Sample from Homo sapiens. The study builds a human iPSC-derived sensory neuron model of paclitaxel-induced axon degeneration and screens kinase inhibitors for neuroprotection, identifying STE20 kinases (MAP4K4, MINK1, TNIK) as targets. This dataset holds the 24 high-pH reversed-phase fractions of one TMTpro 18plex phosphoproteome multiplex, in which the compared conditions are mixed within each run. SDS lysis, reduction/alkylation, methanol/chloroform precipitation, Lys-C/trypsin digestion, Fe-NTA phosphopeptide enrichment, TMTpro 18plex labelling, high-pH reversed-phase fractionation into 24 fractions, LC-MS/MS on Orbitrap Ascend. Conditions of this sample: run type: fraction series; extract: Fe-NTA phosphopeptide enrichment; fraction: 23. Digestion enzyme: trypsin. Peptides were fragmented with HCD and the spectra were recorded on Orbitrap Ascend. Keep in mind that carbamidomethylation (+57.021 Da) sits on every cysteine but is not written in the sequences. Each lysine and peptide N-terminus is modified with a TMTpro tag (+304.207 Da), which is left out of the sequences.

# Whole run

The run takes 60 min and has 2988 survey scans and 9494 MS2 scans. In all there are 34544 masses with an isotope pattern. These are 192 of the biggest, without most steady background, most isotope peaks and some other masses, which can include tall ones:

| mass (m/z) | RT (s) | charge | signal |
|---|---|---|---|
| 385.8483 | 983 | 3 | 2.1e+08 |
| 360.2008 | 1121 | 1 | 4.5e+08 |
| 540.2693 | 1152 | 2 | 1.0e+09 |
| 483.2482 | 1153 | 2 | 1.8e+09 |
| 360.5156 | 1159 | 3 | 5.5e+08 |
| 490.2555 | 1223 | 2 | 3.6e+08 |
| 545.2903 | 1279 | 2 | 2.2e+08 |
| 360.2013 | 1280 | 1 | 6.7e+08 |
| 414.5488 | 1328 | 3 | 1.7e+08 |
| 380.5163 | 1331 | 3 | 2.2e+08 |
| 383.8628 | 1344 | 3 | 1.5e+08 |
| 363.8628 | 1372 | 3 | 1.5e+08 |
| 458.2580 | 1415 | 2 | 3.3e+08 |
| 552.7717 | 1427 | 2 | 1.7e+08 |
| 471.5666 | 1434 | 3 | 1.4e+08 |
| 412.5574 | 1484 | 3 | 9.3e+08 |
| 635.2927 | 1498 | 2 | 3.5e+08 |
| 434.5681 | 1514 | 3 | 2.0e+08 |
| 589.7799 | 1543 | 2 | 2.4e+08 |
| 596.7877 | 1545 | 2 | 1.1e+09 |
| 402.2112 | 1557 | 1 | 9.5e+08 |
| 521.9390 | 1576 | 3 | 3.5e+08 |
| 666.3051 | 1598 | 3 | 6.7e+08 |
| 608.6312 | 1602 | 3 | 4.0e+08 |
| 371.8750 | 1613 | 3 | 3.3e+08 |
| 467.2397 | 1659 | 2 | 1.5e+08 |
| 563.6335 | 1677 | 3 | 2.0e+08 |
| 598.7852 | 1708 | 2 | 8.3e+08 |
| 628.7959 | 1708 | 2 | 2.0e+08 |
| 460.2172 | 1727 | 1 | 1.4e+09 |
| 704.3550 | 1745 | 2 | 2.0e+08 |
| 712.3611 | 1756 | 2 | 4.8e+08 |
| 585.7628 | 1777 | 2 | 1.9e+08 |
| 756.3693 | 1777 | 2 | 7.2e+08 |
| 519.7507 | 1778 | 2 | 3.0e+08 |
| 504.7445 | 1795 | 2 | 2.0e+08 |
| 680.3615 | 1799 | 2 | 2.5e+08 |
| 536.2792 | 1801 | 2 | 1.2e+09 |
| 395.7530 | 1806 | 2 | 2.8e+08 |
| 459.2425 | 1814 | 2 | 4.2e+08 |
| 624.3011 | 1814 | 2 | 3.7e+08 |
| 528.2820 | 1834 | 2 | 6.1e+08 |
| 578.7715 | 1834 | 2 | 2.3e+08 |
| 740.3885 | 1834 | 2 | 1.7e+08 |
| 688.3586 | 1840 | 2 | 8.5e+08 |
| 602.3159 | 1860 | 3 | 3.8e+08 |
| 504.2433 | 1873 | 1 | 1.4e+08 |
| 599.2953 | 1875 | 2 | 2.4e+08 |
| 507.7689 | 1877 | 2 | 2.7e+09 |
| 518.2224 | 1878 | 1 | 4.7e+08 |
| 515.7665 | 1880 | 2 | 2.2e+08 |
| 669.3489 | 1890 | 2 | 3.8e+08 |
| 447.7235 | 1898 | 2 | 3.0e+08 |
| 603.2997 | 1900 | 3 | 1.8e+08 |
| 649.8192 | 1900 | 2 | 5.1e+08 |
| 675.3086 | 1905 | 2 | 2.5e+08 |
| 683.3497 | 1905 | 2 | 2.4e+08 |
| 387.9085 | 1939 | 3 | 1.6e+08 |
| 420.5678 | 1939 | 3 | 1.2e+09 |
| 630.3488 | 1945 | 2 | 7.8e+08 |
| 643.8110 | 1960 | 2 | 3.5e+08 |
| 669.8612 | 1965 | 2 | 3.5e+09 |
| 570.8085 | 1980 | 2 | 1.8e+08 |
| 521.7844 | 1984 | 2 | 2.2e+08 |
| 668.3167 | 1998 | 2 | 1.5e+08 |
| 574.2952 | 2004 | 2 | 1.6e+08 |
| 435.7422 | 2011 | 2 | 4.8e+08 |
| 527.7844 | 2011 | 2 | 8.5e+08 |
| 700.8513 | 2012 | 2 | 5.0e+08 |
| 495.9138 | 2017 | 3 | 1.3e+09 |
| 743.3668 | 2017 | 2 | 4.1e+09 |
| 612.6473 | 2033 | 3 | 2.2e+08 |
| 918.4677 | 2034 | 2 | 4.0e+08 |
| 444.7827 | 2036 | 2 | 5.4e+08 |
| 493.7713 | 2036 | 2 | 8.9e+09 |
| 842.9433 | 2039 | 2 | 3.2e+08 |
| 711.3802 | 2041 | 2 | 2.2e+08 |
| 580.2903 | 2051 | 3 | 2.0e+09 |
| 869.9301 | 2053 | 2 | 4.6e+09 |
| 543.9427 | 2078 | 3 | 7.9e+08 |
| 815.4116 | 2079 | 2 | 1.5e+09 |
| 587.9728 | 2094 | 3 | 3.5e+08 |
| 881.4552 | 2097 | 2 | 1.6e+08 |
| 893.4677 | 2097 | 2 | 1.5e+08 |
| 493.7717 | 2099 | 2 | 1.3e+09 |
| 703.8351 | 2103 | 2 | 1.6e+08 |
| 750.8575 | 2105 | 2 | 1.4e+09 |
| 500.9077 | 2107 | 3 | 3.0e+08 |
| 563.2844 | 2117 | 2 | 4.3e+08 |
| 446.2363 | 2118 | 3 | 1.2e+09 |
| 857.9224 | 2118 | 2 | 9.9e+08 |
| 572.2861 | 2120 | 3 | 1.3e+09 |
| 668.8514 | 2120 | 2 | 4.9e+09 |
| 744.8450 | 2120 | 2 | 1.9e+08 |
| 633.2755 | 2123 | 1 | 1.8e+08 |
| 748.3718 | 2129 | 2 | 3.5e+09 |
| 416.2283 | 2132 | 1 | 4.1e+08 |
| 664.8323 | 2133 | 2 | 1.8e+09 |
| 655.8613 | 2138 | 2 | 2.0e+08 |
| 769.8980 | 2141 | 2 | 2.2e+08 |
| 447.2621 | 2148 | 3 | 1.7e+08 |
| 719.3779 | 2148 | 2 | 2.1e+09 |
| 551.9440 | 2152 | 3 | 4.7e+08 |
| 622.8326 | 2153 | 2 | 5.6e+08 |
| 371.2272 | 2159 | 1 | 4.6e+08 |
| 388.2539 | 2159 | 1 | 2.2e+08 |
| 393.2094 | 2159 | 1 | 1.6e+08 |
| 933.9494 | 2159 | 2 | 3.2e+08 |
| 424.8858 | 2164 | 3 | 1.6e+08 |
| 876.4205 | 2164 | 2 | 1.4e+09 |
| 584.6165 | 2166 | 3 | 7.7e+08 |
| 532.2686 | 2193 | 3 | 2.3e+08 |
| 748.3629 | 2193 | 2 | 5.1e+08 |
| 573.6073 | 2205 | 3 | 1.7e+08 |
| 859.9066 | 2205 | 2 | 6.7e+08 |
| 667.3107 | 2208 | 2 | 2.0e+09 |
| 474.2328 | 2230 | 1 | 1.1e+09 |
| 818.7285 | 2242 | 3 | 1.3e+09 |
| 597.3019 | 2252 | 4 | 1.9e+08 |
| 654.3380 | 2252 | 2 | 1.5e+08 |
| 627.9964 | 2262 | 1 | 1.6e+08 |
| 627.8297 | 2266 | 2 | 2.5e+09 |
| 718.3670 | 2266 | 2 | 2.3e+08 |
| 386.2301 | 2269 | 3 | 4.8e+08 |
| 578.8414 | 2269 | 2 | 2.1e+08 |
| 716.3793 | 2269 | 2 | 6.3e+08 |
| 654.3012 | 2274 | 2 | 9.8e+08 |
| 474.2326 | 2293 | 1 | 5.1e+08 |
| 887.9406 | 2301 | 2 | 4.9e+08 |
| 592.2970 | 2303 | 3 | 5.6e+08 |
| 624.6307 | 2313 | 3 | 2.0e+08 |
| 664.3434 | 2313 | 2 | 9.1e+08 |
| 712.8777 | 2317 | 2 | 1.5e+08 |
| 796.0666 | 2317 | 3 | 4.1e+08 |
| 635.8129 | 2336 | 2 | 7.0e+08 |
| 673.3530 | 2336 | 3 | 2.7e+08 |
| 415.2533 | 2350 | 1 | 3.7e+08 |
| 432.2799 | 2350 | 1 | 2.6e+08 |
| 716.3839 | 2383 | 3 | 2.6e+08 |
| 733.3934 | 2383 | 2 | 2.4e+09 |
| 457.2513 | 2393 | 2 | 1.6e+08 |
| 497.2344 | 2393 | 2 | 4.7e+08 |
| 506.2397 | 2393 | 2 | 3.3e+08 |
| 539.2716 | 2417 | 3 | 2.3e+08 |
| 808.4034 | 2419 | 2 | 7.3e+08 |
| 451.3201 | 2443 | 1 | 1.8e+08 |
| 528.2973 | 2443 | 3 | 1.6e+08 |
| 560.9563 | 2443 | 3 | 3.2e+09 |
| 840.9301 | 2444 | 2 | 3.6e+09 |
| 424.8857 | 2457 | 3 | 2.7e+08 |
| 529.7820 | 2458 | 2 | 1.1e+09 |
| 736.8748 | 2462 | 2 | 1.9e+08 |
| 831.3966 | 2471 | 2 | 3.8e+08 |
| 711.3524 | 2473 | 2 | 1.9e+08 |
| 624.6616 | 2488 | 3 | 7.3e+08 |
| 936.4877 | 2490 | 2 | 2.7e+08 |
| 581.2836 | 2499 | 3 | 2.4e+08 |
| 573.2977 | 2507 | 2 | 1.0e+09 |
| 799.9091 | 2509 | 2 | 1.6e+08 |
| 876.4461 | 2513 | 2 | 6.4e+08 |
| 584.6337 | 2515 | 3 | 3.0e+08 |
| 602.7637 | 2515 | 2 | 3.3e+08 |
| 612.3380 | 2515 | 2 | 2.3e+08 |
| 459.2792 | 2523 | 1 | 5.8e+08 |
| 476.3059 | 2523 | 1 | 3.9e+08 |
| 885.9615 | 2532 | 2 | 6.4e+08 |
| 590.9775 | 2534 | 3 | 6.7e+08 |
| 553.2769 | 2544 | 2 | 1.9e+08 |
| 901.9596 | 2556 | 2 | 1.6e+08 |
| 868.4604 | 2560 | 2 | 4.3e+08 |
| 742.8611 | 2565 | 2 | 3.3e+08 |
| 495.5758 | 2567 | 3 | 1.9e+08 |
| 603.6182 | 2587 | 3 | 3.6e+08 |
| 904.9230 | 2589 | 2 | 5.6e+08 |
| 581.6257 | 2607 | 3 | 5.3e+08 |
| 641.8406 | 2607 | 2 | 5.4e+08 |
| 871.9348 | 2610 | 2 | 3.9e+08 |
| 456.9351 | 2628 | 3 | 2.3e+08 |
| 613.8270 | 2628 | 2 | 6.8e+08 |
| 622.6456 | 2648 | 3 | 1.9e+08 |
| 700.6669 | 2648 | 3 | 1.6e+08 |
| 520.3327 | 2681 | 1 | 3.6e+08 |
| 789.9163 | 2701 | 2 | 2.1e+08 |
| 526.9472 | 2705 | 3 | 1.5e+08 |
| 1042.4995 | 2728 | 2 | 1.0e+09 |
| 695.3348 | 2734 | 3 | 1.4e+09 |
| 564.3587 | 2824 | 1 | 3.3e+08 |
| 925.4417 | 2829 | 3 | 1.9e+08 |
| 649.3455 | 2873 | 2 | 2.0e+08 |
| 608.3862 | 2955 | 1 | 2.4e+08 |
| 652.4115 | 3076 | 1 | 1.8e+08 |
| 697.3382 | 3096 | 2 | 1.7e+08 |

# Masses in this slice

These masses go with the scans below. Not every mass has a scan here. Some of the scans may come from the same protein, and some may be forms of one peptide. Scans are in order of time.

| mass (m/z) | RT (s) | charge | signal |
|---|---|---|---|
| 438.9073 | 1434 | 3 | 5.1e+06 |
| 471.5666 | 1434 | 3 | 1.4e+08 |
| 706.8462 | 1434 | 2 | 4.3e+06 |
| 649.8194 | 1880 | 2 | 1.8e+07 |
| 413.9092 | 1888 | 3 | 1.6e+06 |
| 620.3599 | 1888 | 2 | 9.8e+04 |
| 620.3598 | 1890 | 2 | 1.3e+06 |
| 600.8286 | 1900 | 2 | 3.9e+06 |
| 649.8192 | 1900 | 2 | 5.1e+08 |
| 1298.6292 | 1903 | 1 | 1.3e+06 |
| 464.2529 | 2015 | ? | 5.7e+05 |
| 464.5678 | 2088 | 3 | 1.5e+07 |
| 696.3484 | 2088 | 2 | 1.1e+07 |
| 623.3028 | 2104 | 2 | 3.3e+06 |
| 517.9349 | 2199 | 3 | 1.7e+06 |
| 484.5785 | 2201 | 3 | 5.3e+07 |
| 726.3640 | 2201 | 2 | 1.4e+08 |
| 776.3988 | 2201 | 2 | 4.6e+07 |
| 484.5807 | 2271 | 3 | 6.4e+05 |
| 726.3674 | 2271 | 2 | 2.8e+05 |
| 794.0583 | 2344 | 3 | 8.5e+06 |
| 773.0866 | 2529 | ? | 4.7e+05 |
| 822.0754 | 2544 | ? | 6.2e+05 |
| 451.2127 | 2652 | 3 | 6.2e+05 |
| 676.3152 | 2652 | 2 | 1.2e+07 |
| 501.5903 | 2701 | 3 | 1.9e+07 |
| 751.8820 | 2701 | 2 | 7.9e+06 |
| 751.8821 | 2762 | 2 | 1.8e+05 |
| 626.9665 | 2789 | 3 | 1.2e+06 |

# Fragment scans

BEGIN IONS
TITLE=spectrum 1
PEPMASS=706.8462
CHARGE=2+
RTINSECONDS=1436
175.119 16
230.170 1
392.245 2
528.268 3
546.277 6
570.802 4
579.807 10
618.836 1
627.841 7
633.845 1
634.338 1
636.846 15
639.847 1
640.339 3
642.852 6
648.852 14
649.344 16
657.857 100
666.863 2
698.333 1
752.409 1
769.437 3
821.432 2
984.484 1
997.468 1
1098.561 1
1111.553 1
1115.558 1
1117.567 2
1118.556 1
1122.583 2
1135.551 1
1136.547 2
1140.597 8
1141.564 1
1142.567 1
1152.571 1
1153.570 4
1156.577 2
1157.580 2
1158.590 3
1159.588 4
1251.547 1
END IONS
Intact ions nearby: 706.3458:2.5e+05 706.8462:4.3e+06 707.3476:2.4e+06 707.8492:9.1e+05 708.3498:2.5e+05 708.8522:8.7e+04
Fragment matches: y1+ 175.119, b1+ 392.245, b5+ 752.409, b6-H3PO4+ 821.432, b7-H3PO4+ 984.484, b8-H3PO4+ 1140.597, b8-H3PO4++ 570.802, precursor-H3PO4++ 657.857, precursor-NH3++ 698.333
Plausible peptides:
  SVSSSS[Phospho]YRR | 90%
From: Vimentin (VIM, P08670)

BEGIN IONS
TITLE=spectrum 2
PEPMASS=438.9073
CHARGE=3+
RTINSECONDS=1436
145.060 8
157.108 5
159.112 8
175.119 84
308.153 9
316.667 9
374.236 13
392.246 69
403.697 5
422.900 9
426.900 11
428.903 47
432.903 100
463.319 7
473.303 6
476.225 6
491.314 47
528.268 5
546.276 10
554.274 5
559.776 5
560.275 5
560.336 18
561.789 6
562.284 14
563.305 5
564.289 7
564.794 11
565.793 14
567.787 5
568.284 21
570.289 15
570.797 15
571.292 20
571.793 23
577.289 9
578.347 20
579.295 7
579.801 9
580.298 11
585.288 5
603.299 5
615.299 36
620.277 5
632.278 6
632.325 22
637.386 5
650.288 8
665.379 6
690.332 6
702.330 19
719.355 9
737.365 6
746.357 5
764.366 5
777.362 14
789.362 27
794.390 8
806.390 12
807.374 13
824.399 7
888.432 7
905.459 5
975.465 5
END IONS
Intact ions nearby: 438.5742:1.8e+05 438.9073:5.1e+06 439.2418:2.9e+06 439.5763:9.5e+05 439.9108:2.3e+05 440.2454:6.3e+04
Fragment matches: y1+ 175.119, y4+ 563.305, y6+ 737.365, y7+ 824.399, b1+ 392.246, b2+ 491.314, b3+ 578.347, b4+ 665.379, b8++ 570.797, y1-H2O+ 157.108, y4-NH3+ 546.276, y5-H2O+ 632.325, y5-H2O++ 316.667, y6-H2O+ 719.355, y7-H2O+ 806.390, y7-NH3+ 807.374, y7-H2O++ 403.697, y8-H2O+ 905.459, b2-H2O+ 473.303, b3-H2O+ 560.336, b8-NH3++ 562.284, a2+ 463.319, a4+ 637.386, precursor-H2O+++ 432.903, internal SS[Dehydrated]YR 476.225
Plausible peptides:
  SVSSSS[Dehydrated]YRR | 60%
  SVSSS[Dehydrated]SYRR | 25%
Localization is not certain.
From: Vimentin (VIM, P08670)

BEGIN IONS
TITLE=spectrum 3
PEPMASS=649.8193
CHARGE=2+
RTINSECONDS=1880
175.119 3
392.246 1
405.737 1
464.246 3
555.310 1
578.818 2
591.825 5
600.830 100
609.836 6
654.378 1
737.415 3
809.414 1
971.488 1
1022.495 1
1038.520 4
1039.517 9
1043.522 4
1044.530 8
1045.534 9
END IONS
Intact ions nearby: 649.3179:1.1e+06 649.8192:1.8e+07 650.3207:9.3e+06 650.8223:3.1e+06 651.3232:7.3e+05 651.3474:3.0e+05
Fragment matches: y1+ 175.119, y4+ 464.246, b1+ 392.246, b2+ 555.310, b3+ 654.378, y7-H3PO4+ 809.414, b4-H3PO4+ 737.415, precursor-H3PO4++ 600.830
Plausible peptides:
  SYVT[Phospho]TSTR | 95%
From: Vimentin (VIM, P08670)

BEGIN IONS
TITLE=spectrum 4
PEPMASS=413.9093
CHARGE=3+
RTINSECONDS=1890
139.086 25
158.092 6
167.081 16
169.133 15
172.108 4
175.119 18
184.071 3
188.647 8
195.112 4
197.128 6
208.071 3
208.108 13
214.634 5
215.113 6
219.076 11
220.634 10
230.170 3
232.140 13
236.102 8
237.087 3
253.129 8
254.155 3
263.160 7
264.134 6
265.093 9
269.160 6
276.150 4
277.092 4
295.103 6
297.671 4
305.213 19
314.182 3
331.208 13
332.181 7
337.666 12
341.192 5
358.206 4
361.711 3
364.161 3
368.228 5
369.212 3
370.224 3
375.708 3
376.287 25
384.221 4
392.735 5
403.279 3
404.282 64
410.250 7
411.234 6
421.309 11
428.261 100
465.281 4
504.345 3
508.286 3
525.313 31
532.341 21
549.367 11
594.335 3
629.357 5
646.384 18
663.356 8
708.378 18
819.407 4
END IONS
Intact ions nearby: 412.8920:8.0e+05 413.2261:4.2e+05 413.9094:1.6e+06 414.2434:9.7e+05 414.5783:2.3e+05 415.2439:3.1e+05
Fragment matches: y1+ 175.119, y2+ 232.140, y3+ 331.208, y4+ 428.261, y4++ 214.634, y5+ 525.313, y5++ 263.160, y6+ 594.335, y6++ 297.671, y7+ 708.378, b1+ 404.282, b2+ 532.341, b3+ 646.384, y1-NH3+ 158.092, y2-NH3+ 215.113, y3-NH3+ 314.182, y4-H2O+ 410.250, y4-NH3+ 411.234, y5-NH3+ 508.286, y8-NH3+ 819.407, b3-NH3+ 629.357, a1+ 376.287, a2+ 504.345, internal S[Dehydrated]P-CO 139.086, internal S[Dehydrated]P 167.081, internal PV-CO 169.133, internal NS[Dehydrated] 184.071, internal PP 195.112, internal PV 197.128, internal S[Dehydrated]PP 264.134, intact tag 305.213
Plausible peptides:
  VQNS[Dehydrated]PPVGR | 90%
From: Transforming acidic coiled-coil-containing protein 2 (TACC2, O95359)

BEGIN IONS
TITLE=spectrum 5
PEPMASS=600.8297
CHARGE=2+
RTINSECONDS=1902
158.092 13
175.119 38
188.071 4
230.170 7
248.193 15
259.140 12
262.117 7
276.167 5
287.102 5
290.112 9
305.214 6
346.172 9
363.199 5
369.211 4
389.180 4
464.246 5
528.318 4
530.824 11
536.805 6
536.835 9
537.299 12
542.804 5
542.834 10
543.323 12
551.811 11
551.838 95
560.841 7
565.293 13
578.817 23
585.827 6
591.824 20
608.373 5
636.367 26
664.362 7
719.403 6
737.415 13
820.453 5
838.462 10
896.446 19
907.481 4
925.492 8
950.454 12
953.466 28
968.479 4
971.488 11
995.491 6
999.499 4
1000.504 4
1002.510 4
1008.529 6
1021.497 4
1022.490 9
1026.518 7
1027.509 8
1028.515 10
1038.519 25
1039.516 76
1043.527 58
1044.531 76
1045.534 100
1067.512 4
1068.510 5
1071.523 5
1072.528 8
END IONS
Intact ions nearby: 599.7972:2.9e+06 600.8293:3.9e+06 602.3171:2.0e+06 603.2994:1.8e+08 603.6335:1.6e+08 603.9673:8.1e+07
Fragment matches: y1+ 175.119, y2+ 276.167, y3+ 363.199, y4+ 464.246, y5+ 565.293, y6+ 664.362, b2+ 537.299, b3+ 636.367, b4+ 737.415, b5+ 838.462, b6+ 925.492, y1-NH3+ 158.092, y2-NH3+ 259.140, y3-NH3+ 346.172, b4-H2O+ 719.403, b5-H2O+ 820.453, b6-H2O+ 907.481, b7-H2O+ 1008.529, a3+ 608.373, precursor-H2O++ 591.824, intact tag 305.214
Plausible peptides:
  S[Dehydrated]YVTTSTR | 90%
From: Vimentin (VIM, P08670)

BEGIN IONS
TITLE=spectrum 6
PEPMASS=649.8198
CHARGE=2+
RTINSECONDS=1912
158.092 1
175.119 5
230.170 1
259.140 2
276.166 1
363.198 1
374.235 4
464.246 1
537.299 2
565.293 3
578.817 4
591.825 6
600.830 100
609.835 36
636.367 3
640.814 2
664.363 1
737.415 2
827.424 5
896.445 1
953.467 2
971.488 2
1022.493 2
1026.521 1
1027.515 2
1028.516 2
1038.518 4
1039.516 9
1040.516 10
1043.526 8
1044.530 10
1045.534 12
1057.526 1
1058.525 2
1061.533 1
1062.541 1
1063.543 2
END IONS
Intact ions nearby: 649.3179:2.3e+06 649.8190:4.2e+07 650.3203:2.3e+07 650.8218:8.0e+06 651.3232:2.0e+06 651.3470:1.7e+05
Against scan 5, this peptide measures about 97.98 Da heavier. The peaks in common include that scan's y1+, y2+, y3+, y4+, y5+ and y6+.
Fragment matches: y1+ 175.119, y2+ 276.166, y3+ 363.198, y4+ 464.246, y5+ 565.293, y6+ 664.363, y7+ 827.424, y1-NH3+ 158.092, y2-NH3+ 259.140, b2-H3PO4+ 537.299, b3-H3PO4+ 636.367, b4-H3PO4+ 737.415, precursor-H3PO4++ 600.830, precursor-H2O++ 640.814
Plausible peptides:
  S[Phospho]YVTTSTR | 99%
From: Vimentin (VIM, P08670)

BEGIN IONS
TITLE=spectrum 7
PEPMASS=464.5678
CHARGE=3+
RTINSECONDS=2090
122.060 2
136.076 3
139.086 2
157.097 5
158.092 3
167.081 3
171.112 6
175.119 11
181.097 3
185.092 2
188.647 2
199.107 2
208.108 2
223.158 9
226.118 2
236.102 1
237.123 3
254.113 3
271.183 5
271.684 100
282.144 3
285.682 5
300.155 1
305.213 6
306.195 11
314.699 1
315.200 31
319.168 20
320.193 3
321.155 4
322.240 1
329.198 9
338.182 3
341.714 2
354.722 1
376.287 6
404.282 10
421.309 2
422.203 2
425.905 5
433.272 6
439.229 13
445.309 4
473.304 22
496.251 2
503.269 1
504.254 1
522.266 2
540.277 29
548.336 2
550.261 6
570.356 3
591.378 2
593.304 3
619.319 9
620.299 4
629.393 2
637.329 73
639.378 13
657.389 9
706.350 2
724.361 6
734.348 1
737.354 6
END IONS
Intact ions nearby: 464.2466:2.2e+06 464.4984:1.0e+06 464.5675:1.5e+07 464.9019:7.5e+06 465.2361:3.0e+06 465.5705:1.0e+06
Fragment matches: y1+ 175.119, y2+ 338.182, y3+ 439.229, y4+ 540.277, y5+ 637.329, y5++ 319.168, y6+ 724.361, b1+ 404.282, y1-NH3+ 158.092, y2-NH3+ 321.155, y3-NH3+ 422.203, y4-H2O+ 522.266, y5-H2O+ 619.319, y5-NH3+ 620.299, y6-H2O+ 706.350, b2-H3PO4+ 473.304, b3-H3PO4+ 570.356, b4-H3PO4+ 657.389, b4-H2O+ 737.354, a1+ 376.287, internal PS-CO 157.097, internal PS-H2O 167.081, internal PT-CO 171.112, internal PT-H2O 181.097, internal PS 185.092, internal PT 199.107, internal PSP 282.144, internal PTT 300.155, imm(Y) 136.076, intact tag 305.213
Plausible peptides:
  VS[Phospho]PSPTTYR | 99%
From: Breakpoint cluster region protein (BCR, P11274)

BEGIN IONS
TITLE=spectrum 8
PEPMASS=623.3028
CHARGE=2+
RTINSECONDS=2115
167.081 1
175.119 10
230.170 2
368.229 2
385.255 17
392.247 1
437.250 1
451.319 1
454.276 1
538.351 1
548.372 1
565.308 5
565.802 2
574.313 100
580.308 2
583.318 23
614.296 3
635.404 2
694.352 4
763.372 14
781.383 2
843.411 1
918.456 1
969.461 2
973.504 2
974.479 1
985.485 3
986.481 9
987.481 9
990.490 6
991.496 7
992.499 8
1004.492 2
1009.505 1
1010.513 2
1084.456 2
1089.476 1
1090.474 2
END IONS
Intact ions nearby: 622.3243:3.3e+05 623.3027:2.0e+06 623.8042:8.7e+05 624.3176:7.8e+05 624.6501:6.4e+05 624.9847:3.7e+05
Fragment matches: y1+ 175.119, y3+ 385.255, b1+ 392.247, b3+ 580.308, b4+ 694.352, y3-NH3+ 368.229, y4-H3PO4+ 454.276, b5-H3PO4+ 763.372, b7-H3PO4+ 973.504, precursor-H3PO4++ 574.313, precursor-H2O++ 614.296
Plausible peptides:
  SGMNS[Phospho]PLR | 99%
From: Zinc finger protein 148 (ZNF148, Q9UQR1)

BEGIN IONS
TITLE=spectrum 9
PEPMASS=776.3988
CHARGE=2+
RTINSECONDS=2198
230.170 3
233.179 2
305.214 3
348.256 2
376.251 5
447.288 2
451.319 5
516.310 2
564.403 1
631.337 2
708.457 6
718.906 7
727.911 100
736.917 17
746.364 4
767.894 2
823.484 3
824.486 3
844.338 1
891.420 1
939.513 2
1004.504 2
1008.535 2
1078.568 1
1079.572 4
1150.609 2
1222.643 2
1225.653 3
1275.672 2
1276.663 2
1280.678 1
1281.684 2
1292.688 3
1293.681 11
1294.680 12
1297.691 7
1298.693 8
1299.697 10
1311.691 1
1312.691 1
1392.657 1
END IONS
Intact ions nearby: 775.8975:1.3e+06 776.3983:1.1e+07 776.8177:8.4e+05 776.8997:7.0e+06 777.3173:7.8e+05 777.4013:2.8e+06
Fragment matches: y1+ 451.319, y2+ 564.403, y4+ 708.457, y5+ 823.484, b1+ 376.251, b2+ 447.288, b5+ 844.338, y8-H3PO4+ 1078.568, b3-H3PO4+ 516.310, b4-H3PO4+ 631.337, b5-H3PO4+ 746.364, a1+ 348.256, intact tag 305.214
Plausible peptides:
  AAS[Phospho]DDGSLK | 90%
From: Unconventional myosin-XVIIIa (MYO18A, Q92614)

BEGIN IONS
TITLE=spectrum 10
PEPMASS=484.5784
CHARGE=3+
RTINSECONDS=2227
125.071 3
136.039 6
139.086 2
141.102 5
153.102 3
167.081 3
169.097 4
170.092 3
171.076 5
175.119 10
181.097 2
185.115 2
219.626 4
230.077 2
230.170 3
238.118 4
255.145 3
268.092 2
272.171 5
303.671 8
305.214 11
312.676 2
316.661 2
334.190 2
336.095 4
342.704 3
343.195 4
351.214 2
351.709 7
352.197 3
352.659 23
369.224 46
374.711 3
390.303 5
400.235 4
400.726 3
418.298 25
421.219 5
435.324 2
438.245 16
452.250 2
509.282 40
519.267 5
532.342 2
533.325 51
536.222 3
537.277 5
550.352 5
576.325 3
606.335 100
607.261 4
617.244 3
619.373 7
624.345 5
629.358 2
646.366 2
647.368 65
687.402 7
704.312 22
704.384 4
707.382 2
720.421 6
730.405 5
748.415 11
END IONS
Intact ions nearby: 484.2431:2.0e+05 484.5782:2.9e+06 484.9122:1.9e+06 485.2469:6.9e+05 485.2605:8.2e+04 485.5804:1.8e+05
Fragment matches: y1+ 175.119, y2+ 272.171, y3+ 369.224, y3++ 185.115, y4+ 536.222, y5+ 607.261, y6+ 704.312, y6++ 352.659, b1+ 418.298, b2+ 533.325, b3+ 647.368, b4+ 748.415, y2-NH3+ 255.145, y3-H2O+ 351.214, y3-NH3+ 352.197, y4-H3PO4+ 438.245, y4-H3PO4++ 219.626, y5-H3PO4+ 509.282, y6-H3PO4+ 606.335, y6-H3PO4++ 303.671, y7-H3PO4+ 707.382, b3-H2O+ 629.358, b4-H2O+ 730.405, a1+ 390.303, a3+ 619.373, a4+ 720.421, internal PA-CO 141.102, internal PA 169.097, internal DN 230.077, internal PAS[Phospho] 336.095, intact tag 305.214
Plausible peptides:
  LDNTPAS[Phospho]PPR | 99%
From: Transforming acidic coiled-coil-containing protein 2 (TACC2, O95359)

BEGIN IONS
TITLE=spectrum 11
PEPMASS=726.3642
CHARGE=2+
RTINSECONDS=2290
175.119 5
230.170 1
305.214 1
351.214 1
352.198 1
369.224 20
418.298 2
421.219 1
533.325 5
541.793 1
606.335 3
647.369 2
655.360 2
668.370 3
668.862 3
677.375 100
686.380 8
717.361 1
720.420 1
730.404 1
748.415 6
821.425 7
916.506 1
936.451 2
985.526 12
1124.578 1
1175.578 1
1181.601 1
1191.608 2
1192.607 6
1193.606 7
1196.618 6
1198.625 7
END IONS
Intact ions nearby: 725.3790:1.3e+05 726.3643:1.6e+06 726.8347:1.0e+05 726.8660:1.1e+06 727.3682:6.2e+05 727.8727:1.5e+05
Same neutral mass as scan 10, at another charge. Recurring here: scan 10's b1+, b2+, b3+, b4+, y1+ and y3+.
Fragment matches: y1+ 175.119, y3+ 369.224, b1+ 418.298, b2+ 533.325, b3+ 647.369, b4+ 748.415, b6+ 916.506, y3-H2O+ 351.214, y3-NH3+ 352.198, y6-H3PO4+ 606.335, y8-H3PO4+ 821.425, y9-H3PO4+ 936.451, b4-H2O+ 730.404, b7-H3PO4+ 985.526, a4+ 720.420, precursor-H3PO4++ 677.375, precursor-H2O++ 717.361, intact tag 305.214
Plausible peptides:
  LDNTPAS[Phospho]PPR | 99%
From: Transforming acidic coiled-coil-containing protein 2 (TACC2, O95359)

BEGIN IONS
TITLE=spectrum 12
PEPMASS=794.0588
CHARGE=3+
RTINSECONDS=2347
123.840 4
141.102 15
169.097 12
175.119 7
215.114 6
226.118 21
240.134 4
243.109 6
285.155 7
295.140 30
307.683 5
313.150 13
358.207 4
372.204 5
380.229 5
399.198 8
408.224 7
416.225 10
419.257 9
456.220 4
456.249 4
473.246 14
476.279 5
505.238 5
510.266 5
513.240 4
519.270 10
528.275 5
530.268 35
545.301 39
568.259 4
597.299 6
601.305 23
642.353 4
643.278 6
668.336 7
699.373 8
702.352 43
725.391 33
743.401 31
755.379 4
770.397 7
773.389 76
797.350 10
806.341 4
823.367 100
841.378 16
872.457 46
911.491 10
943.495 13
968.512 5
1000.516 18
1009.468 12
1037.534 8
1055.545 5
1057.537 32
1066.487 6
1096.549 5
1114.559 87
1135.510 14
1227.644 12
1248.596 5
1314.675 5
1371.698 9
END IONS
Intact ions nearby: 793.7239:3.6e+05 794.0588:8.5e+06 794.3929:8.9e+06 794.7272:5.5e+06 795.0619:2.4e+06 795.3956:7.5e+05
Fragment matches: y1+ 175.119, y4+ 416.225, y5+ 473.246, y6+ 530.268, y7+ 601.305, y8+ 702.352, y9+ 773.389, y10+ 872.457, y11+ 943.495, y12+ 1000.516, y13+ 1057.537, y14+ 1114.559, y15+ 1227.644, y16+ 1314.675, y17+ 1371.698, y19++ 770.397, b1+ 419.257, b2+ 476.279, b3+ 643.278, b5+ 841.378, b7+ 1009.468, b8+ 1066.487, y4-NH3+ 399.198, y5-NH3+ 456.220, y6-NH3+ 513.240, y9-H2O+ 755.379, y14-H2O+ 1096.549, b3-H3PO4+ 545.301, b4-H3PO4+ 642.353, b5-H3PO4+ 743.401, b5-H2O+ 823.367, b7-H3PO4+ 911.491, b8-H3PO4+ 968.512, b9-H3PO4+ 1055.545, b9-H2O+ 1135.510, b10-H2O+ 1248.596, internal PA-CO 141.102, internal PA 169.097, internal PAG 226.118, internal GGGA 243.109, internal LGGG 285.155, internal PAGS 313.150
Plausible peptides:
  NGS[Phospho]PTPAGSLGGGAVATAGGPGSR | 99%
From: Protein FAM117B (FAM117B, Q6P1L5)

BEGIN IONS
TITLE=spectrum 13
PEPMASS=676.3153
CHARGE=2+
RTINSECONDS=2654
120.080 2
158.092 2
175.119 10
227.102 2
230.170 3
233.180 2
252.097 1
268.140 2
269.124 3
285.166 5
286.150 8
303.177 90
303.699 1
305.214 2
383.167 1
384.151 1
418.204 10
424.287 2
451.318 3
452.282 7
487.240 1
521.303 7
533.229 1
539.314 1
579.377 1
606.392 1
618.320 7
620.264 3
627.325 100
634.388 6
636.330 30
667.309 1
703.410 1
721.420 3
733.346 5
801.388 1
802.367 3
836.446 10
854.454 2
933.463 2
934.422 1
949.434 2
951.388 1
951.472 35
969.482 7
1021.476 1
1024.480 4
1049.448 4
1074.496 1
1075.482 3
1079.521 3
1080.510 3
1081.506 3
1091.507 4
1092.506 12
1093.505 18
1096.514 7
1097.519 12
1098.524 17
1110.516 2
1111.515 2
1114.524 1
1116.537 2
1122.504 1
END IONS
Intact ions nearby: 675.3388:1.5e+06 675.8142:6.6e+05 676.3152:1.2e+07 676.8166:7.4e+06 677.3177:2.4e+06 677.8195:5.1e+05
Fragment matches: y1+ 175.119, y2+ 303.177, y3+ 418.204, y4+ 533.229, y5+ 620.264, y6+ 733.346, b1+ 452.282, b5+ 934.422, b6+ 1049.448, y1-NH3+ 158.092, y2-H2O+ 285.166, y2-NH3+ 286.150, y7-H3PO4+ 802.367, b2-H3PO4+ 521.303, b3-H3PO4+ 634.388, b4-H3PO4+ 721.420, b4-H2O+ 801.388, b5-H3PO4+ 836.446, b6-H3PO4+ 951.472, b7-H3PO4+ 1079.521, a1+ 424.287, precursor-H3PO4++ 627.325, precursor-H2O++ 667.309, imm(F) 120.080, intact tag 305.214
Plausible peptides:
  FS[Phospho]LSDDQR | 99%
From: Ankyrin repeat domain-containing protein 11 (ANKRD11, Q6UB99)

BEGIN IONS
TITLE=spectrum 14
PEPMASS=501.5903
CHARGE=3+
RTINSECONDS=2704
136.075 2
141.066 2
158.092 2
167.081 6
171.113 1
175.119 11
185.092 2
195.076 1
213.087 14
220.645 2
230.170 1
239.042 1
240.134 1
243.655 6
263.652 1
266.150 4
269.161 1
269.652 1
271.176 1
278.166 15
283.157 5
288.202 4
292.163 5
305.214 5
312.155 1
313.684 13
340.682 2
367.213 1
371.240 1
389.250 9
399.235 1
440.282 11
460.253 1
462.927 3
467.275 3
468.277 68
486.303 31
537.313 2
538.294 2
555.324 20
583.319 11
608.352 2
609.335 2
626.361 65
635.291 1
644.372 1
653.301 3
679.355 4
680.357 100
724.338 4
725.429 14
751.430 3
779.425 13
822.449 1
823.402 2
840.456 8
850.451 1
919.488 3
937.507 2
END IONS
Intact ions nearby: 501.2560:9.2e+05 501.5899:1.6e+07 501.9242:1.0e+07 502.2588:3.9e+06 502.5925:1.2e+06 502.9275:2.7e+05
Fragment matches: y1+ 175.119, y2+ 288.202, y3+ 389.250, y4+ 486.303, y4++ 243.655, y5+ 653.301, y6+ 724.338, y7+ 823.402, b1+ 468.277, b3+ 680.357, b4+ 779.425, y1-NH3+ 158.092, y2-NH3+ 271.176, y3-H2O+ 371.240, y5-H3PO4+ 555.324, y5-H2O+ 635.291, y5-H3PO4++ 278.166, y6-H3PO4+ 626.361, y6-H3PO4++ 313.684, y7-H3PO4+ 725.429, y8-H3PO4+ 840.456, y9-H3PO4+ 937.507, b6-H3PO4+ 919.488, a1+ 440.282, a4+ 751.430, internal VA 171.113, internal PD-CO 185.092, internal PD 213.087, internal AS[Phospho] 239.042, internal PDV 312.155, imm(Y) 136.075, intact tag 305.214
Plausible peptides:
  YPDVAS[Phospho]PTLR | 99%
From: Neuron navigator 2 (NAV2, Q8IVL1)

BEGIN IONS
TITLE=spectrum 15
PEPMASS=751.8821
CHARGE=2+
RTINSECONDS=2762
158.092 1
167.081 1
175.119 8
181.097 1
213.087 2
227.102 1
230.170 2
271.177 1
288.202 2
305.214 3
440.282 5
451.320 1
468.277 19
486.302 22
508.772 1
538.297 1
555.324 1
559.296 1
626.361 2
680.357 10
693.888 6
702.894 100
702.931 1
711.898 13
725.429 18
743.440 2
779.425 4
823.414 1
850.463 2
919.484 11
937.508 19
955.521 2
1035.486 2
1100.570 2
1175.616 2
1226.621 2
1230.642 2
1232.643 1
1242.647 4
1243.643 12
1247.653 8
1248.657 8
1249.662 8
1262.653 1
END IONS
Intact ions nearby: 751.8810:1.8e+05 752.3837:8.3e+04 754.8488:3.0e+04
Same neutral mass as scan 14, at another charge. Recurring here: scan 14's b1+, b3+, b4+, y1+, y2+, y4+ and y7+.
Fragment matches: y1+ 175.119, y2+ 288.202, y4+ 486.302, y7+ 823.414, y9+ 1035.486, b1+ 468.277, b3+ 680.357, b4+ 779.425, b5+ 850.463, y1-NH3+ 158.092, y2-NH3+ 271.177, y5-H3PO4+ 555.324, y6-H3PO4+ 626.361, y7-H3PO4+ 725.429, y9-H3PO4+ 937.508, b6-H3PO4+ 919.484, a1+ 440.282, precursor-H3PO4++ 702.894, internal PD 213.087, intact tag 305.214
Plausible peptides:
  YPDVAS[Phospho]PTLR | 99%
From: Neuron navigator 2 (NAV2, Q8IVL1)

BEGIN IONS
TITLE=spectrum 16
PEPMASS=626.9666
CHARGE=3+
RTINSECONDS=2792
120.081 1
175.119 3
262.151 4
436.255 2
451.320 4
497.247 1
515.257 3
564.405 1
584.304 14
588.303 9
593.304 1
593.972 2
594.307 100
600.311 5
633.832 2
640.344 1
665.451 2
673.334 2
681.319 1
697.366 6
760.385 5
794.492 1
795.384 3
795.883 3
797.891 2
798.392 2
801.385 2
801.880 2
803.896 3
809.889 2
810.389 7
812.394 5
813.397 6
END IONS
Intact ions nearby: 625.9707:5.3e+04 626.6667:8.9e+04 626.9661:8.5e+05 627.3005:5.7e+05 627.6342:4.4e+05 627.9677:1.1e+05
Fragment matches: y1+ 175.119, y2+ 262.151, b1+ 436.255, b3+ 640.344, b4+ 697.366, b10++ 633.832, y5-H3PO4+ 515.257, y14-H3PO4++ 673.334, b13-H3PO4++ 760.385, b14-H3PO4++ 803.896, precursor-H3PO4+++ 594.307, imm(F) 120.081
Plausible peptides:
  MFGGPGTASRPSS[Phospho]SR | 55%
  MFGGPGTASRPS[Phospho]SSR | 25%
Localization is not certain.
From: Vimentin (VIM, P08670)

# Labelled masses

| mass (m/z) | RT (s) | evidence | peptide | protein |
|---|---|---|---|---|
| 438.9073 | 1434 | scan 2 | SVSSSS[Dehydrated]YRR (site uncertain) | VIM |
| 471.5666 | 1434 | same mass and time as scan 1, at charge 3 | SVSSSS[Phospho]YRR | VIM |
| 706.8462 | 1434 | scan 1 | SVSSSS[Phospho]YRR | VIM |
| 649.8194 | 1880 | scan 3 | SYVT[Phospho]TSTR | VIM |
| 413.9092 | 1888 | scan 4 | VQNS[Dehydrated]PPVGR | TACC2 |
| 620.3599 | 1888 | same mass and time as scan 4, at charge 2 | VQNS[Dehydrated]PPVGR | TACC2 |
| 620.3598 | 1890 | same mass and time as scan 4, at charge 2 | VQNS[Dehydrated]PPVGR | TACC2 |
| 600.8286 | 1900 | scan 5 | S[Dehydrated]YVTTSTR | VIM |
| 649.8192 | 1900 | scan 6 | S[Phospho]YVTTSTR | VIM |
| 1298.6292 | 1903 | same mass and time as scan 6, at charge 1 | S[Phospho]YVTTSTR | VIM |
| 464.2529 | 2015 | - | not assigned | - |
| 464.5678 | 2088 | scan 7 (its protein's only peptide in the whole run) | VS[Phospho]PSPTTYR | BCR (rests on one peptide) |
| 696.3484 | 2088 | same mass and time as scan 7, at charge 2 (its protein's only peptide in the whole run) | VS[Phospho]PSPTTYR | BCR (rests on one peptide) |
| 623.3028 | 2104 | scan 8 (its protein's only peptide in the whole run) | SGMNS[Phospho]PLR | ZNF148 (rests on one peptide) |
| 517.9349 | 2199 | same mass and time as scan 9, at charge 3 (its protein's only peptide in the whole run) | AAS[Phospho]DDGSLK | MYO18A (rests on one peptide) |
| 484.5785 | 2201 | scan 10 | LDNTPAS[Phospho]PPR | TACC2 |
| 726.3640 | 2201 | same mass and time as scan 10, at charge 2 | LDNTPAS[Phospho]PPR | TACC2 |
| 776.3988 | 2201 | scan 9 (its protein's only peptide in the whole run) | AAS[Phospho]DDGSLK | MYO18A (rests on one peptide) |
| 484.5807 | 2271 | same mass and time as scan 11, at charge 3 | LDNTPAS[Phospho]PPR | TACC2 |
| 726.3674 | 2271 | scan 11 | LDNTPAS[Phospho]PPR | TACC2 |
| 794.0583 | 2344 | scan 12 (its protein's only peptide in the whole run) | NGS[Phospho]PTPAGSLGGGAVATAGGPGSR | FAM117B (rests on one peptide) |
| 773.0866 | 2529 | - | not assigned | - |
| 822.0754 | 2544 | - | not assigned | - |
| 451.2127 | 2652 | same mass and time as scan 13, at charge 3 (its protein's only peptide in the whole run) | FS[Phospho]LSDDQR | ANKRD11 (rests on one peptide) |
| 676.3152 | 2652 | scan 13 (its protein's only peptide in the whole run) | FS[Phospho]LSDDQR | ANKRD11 (rests on one peptide) |
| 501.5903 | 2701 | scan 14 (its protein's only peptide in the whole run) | YPDVAS[Phospho]PTLR | NAV2 (rests on one peptide) |
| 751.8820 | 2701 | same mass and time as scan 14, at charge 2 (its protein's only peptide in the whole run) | YPDVAS[Phospho]PTLR | NAV2 (rests on one peptide) |
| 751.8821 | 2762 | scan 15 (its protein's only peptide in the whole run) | YPDVAS[Phospho]PTLR | NAV2 (rests on one peptide) |
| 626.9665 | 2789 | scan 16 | MFGGPGTASRPSS[Phospho]SR (site uncertain) | VIM |

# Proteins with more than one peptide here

- Scans 1, 2, 3, 5, 6 and 16: 3 peptides of Vimentin (VIM, P08670). These scans cover residues 5-36 of its 466 residues.
- Scans 4, 10 and 11: 2 peptides of Transforming acidic coiled-coil-containing protein 2 (TACC2, O95359). These scans cover residues 2223-2231 and 2311-2320 of its 2948 residues.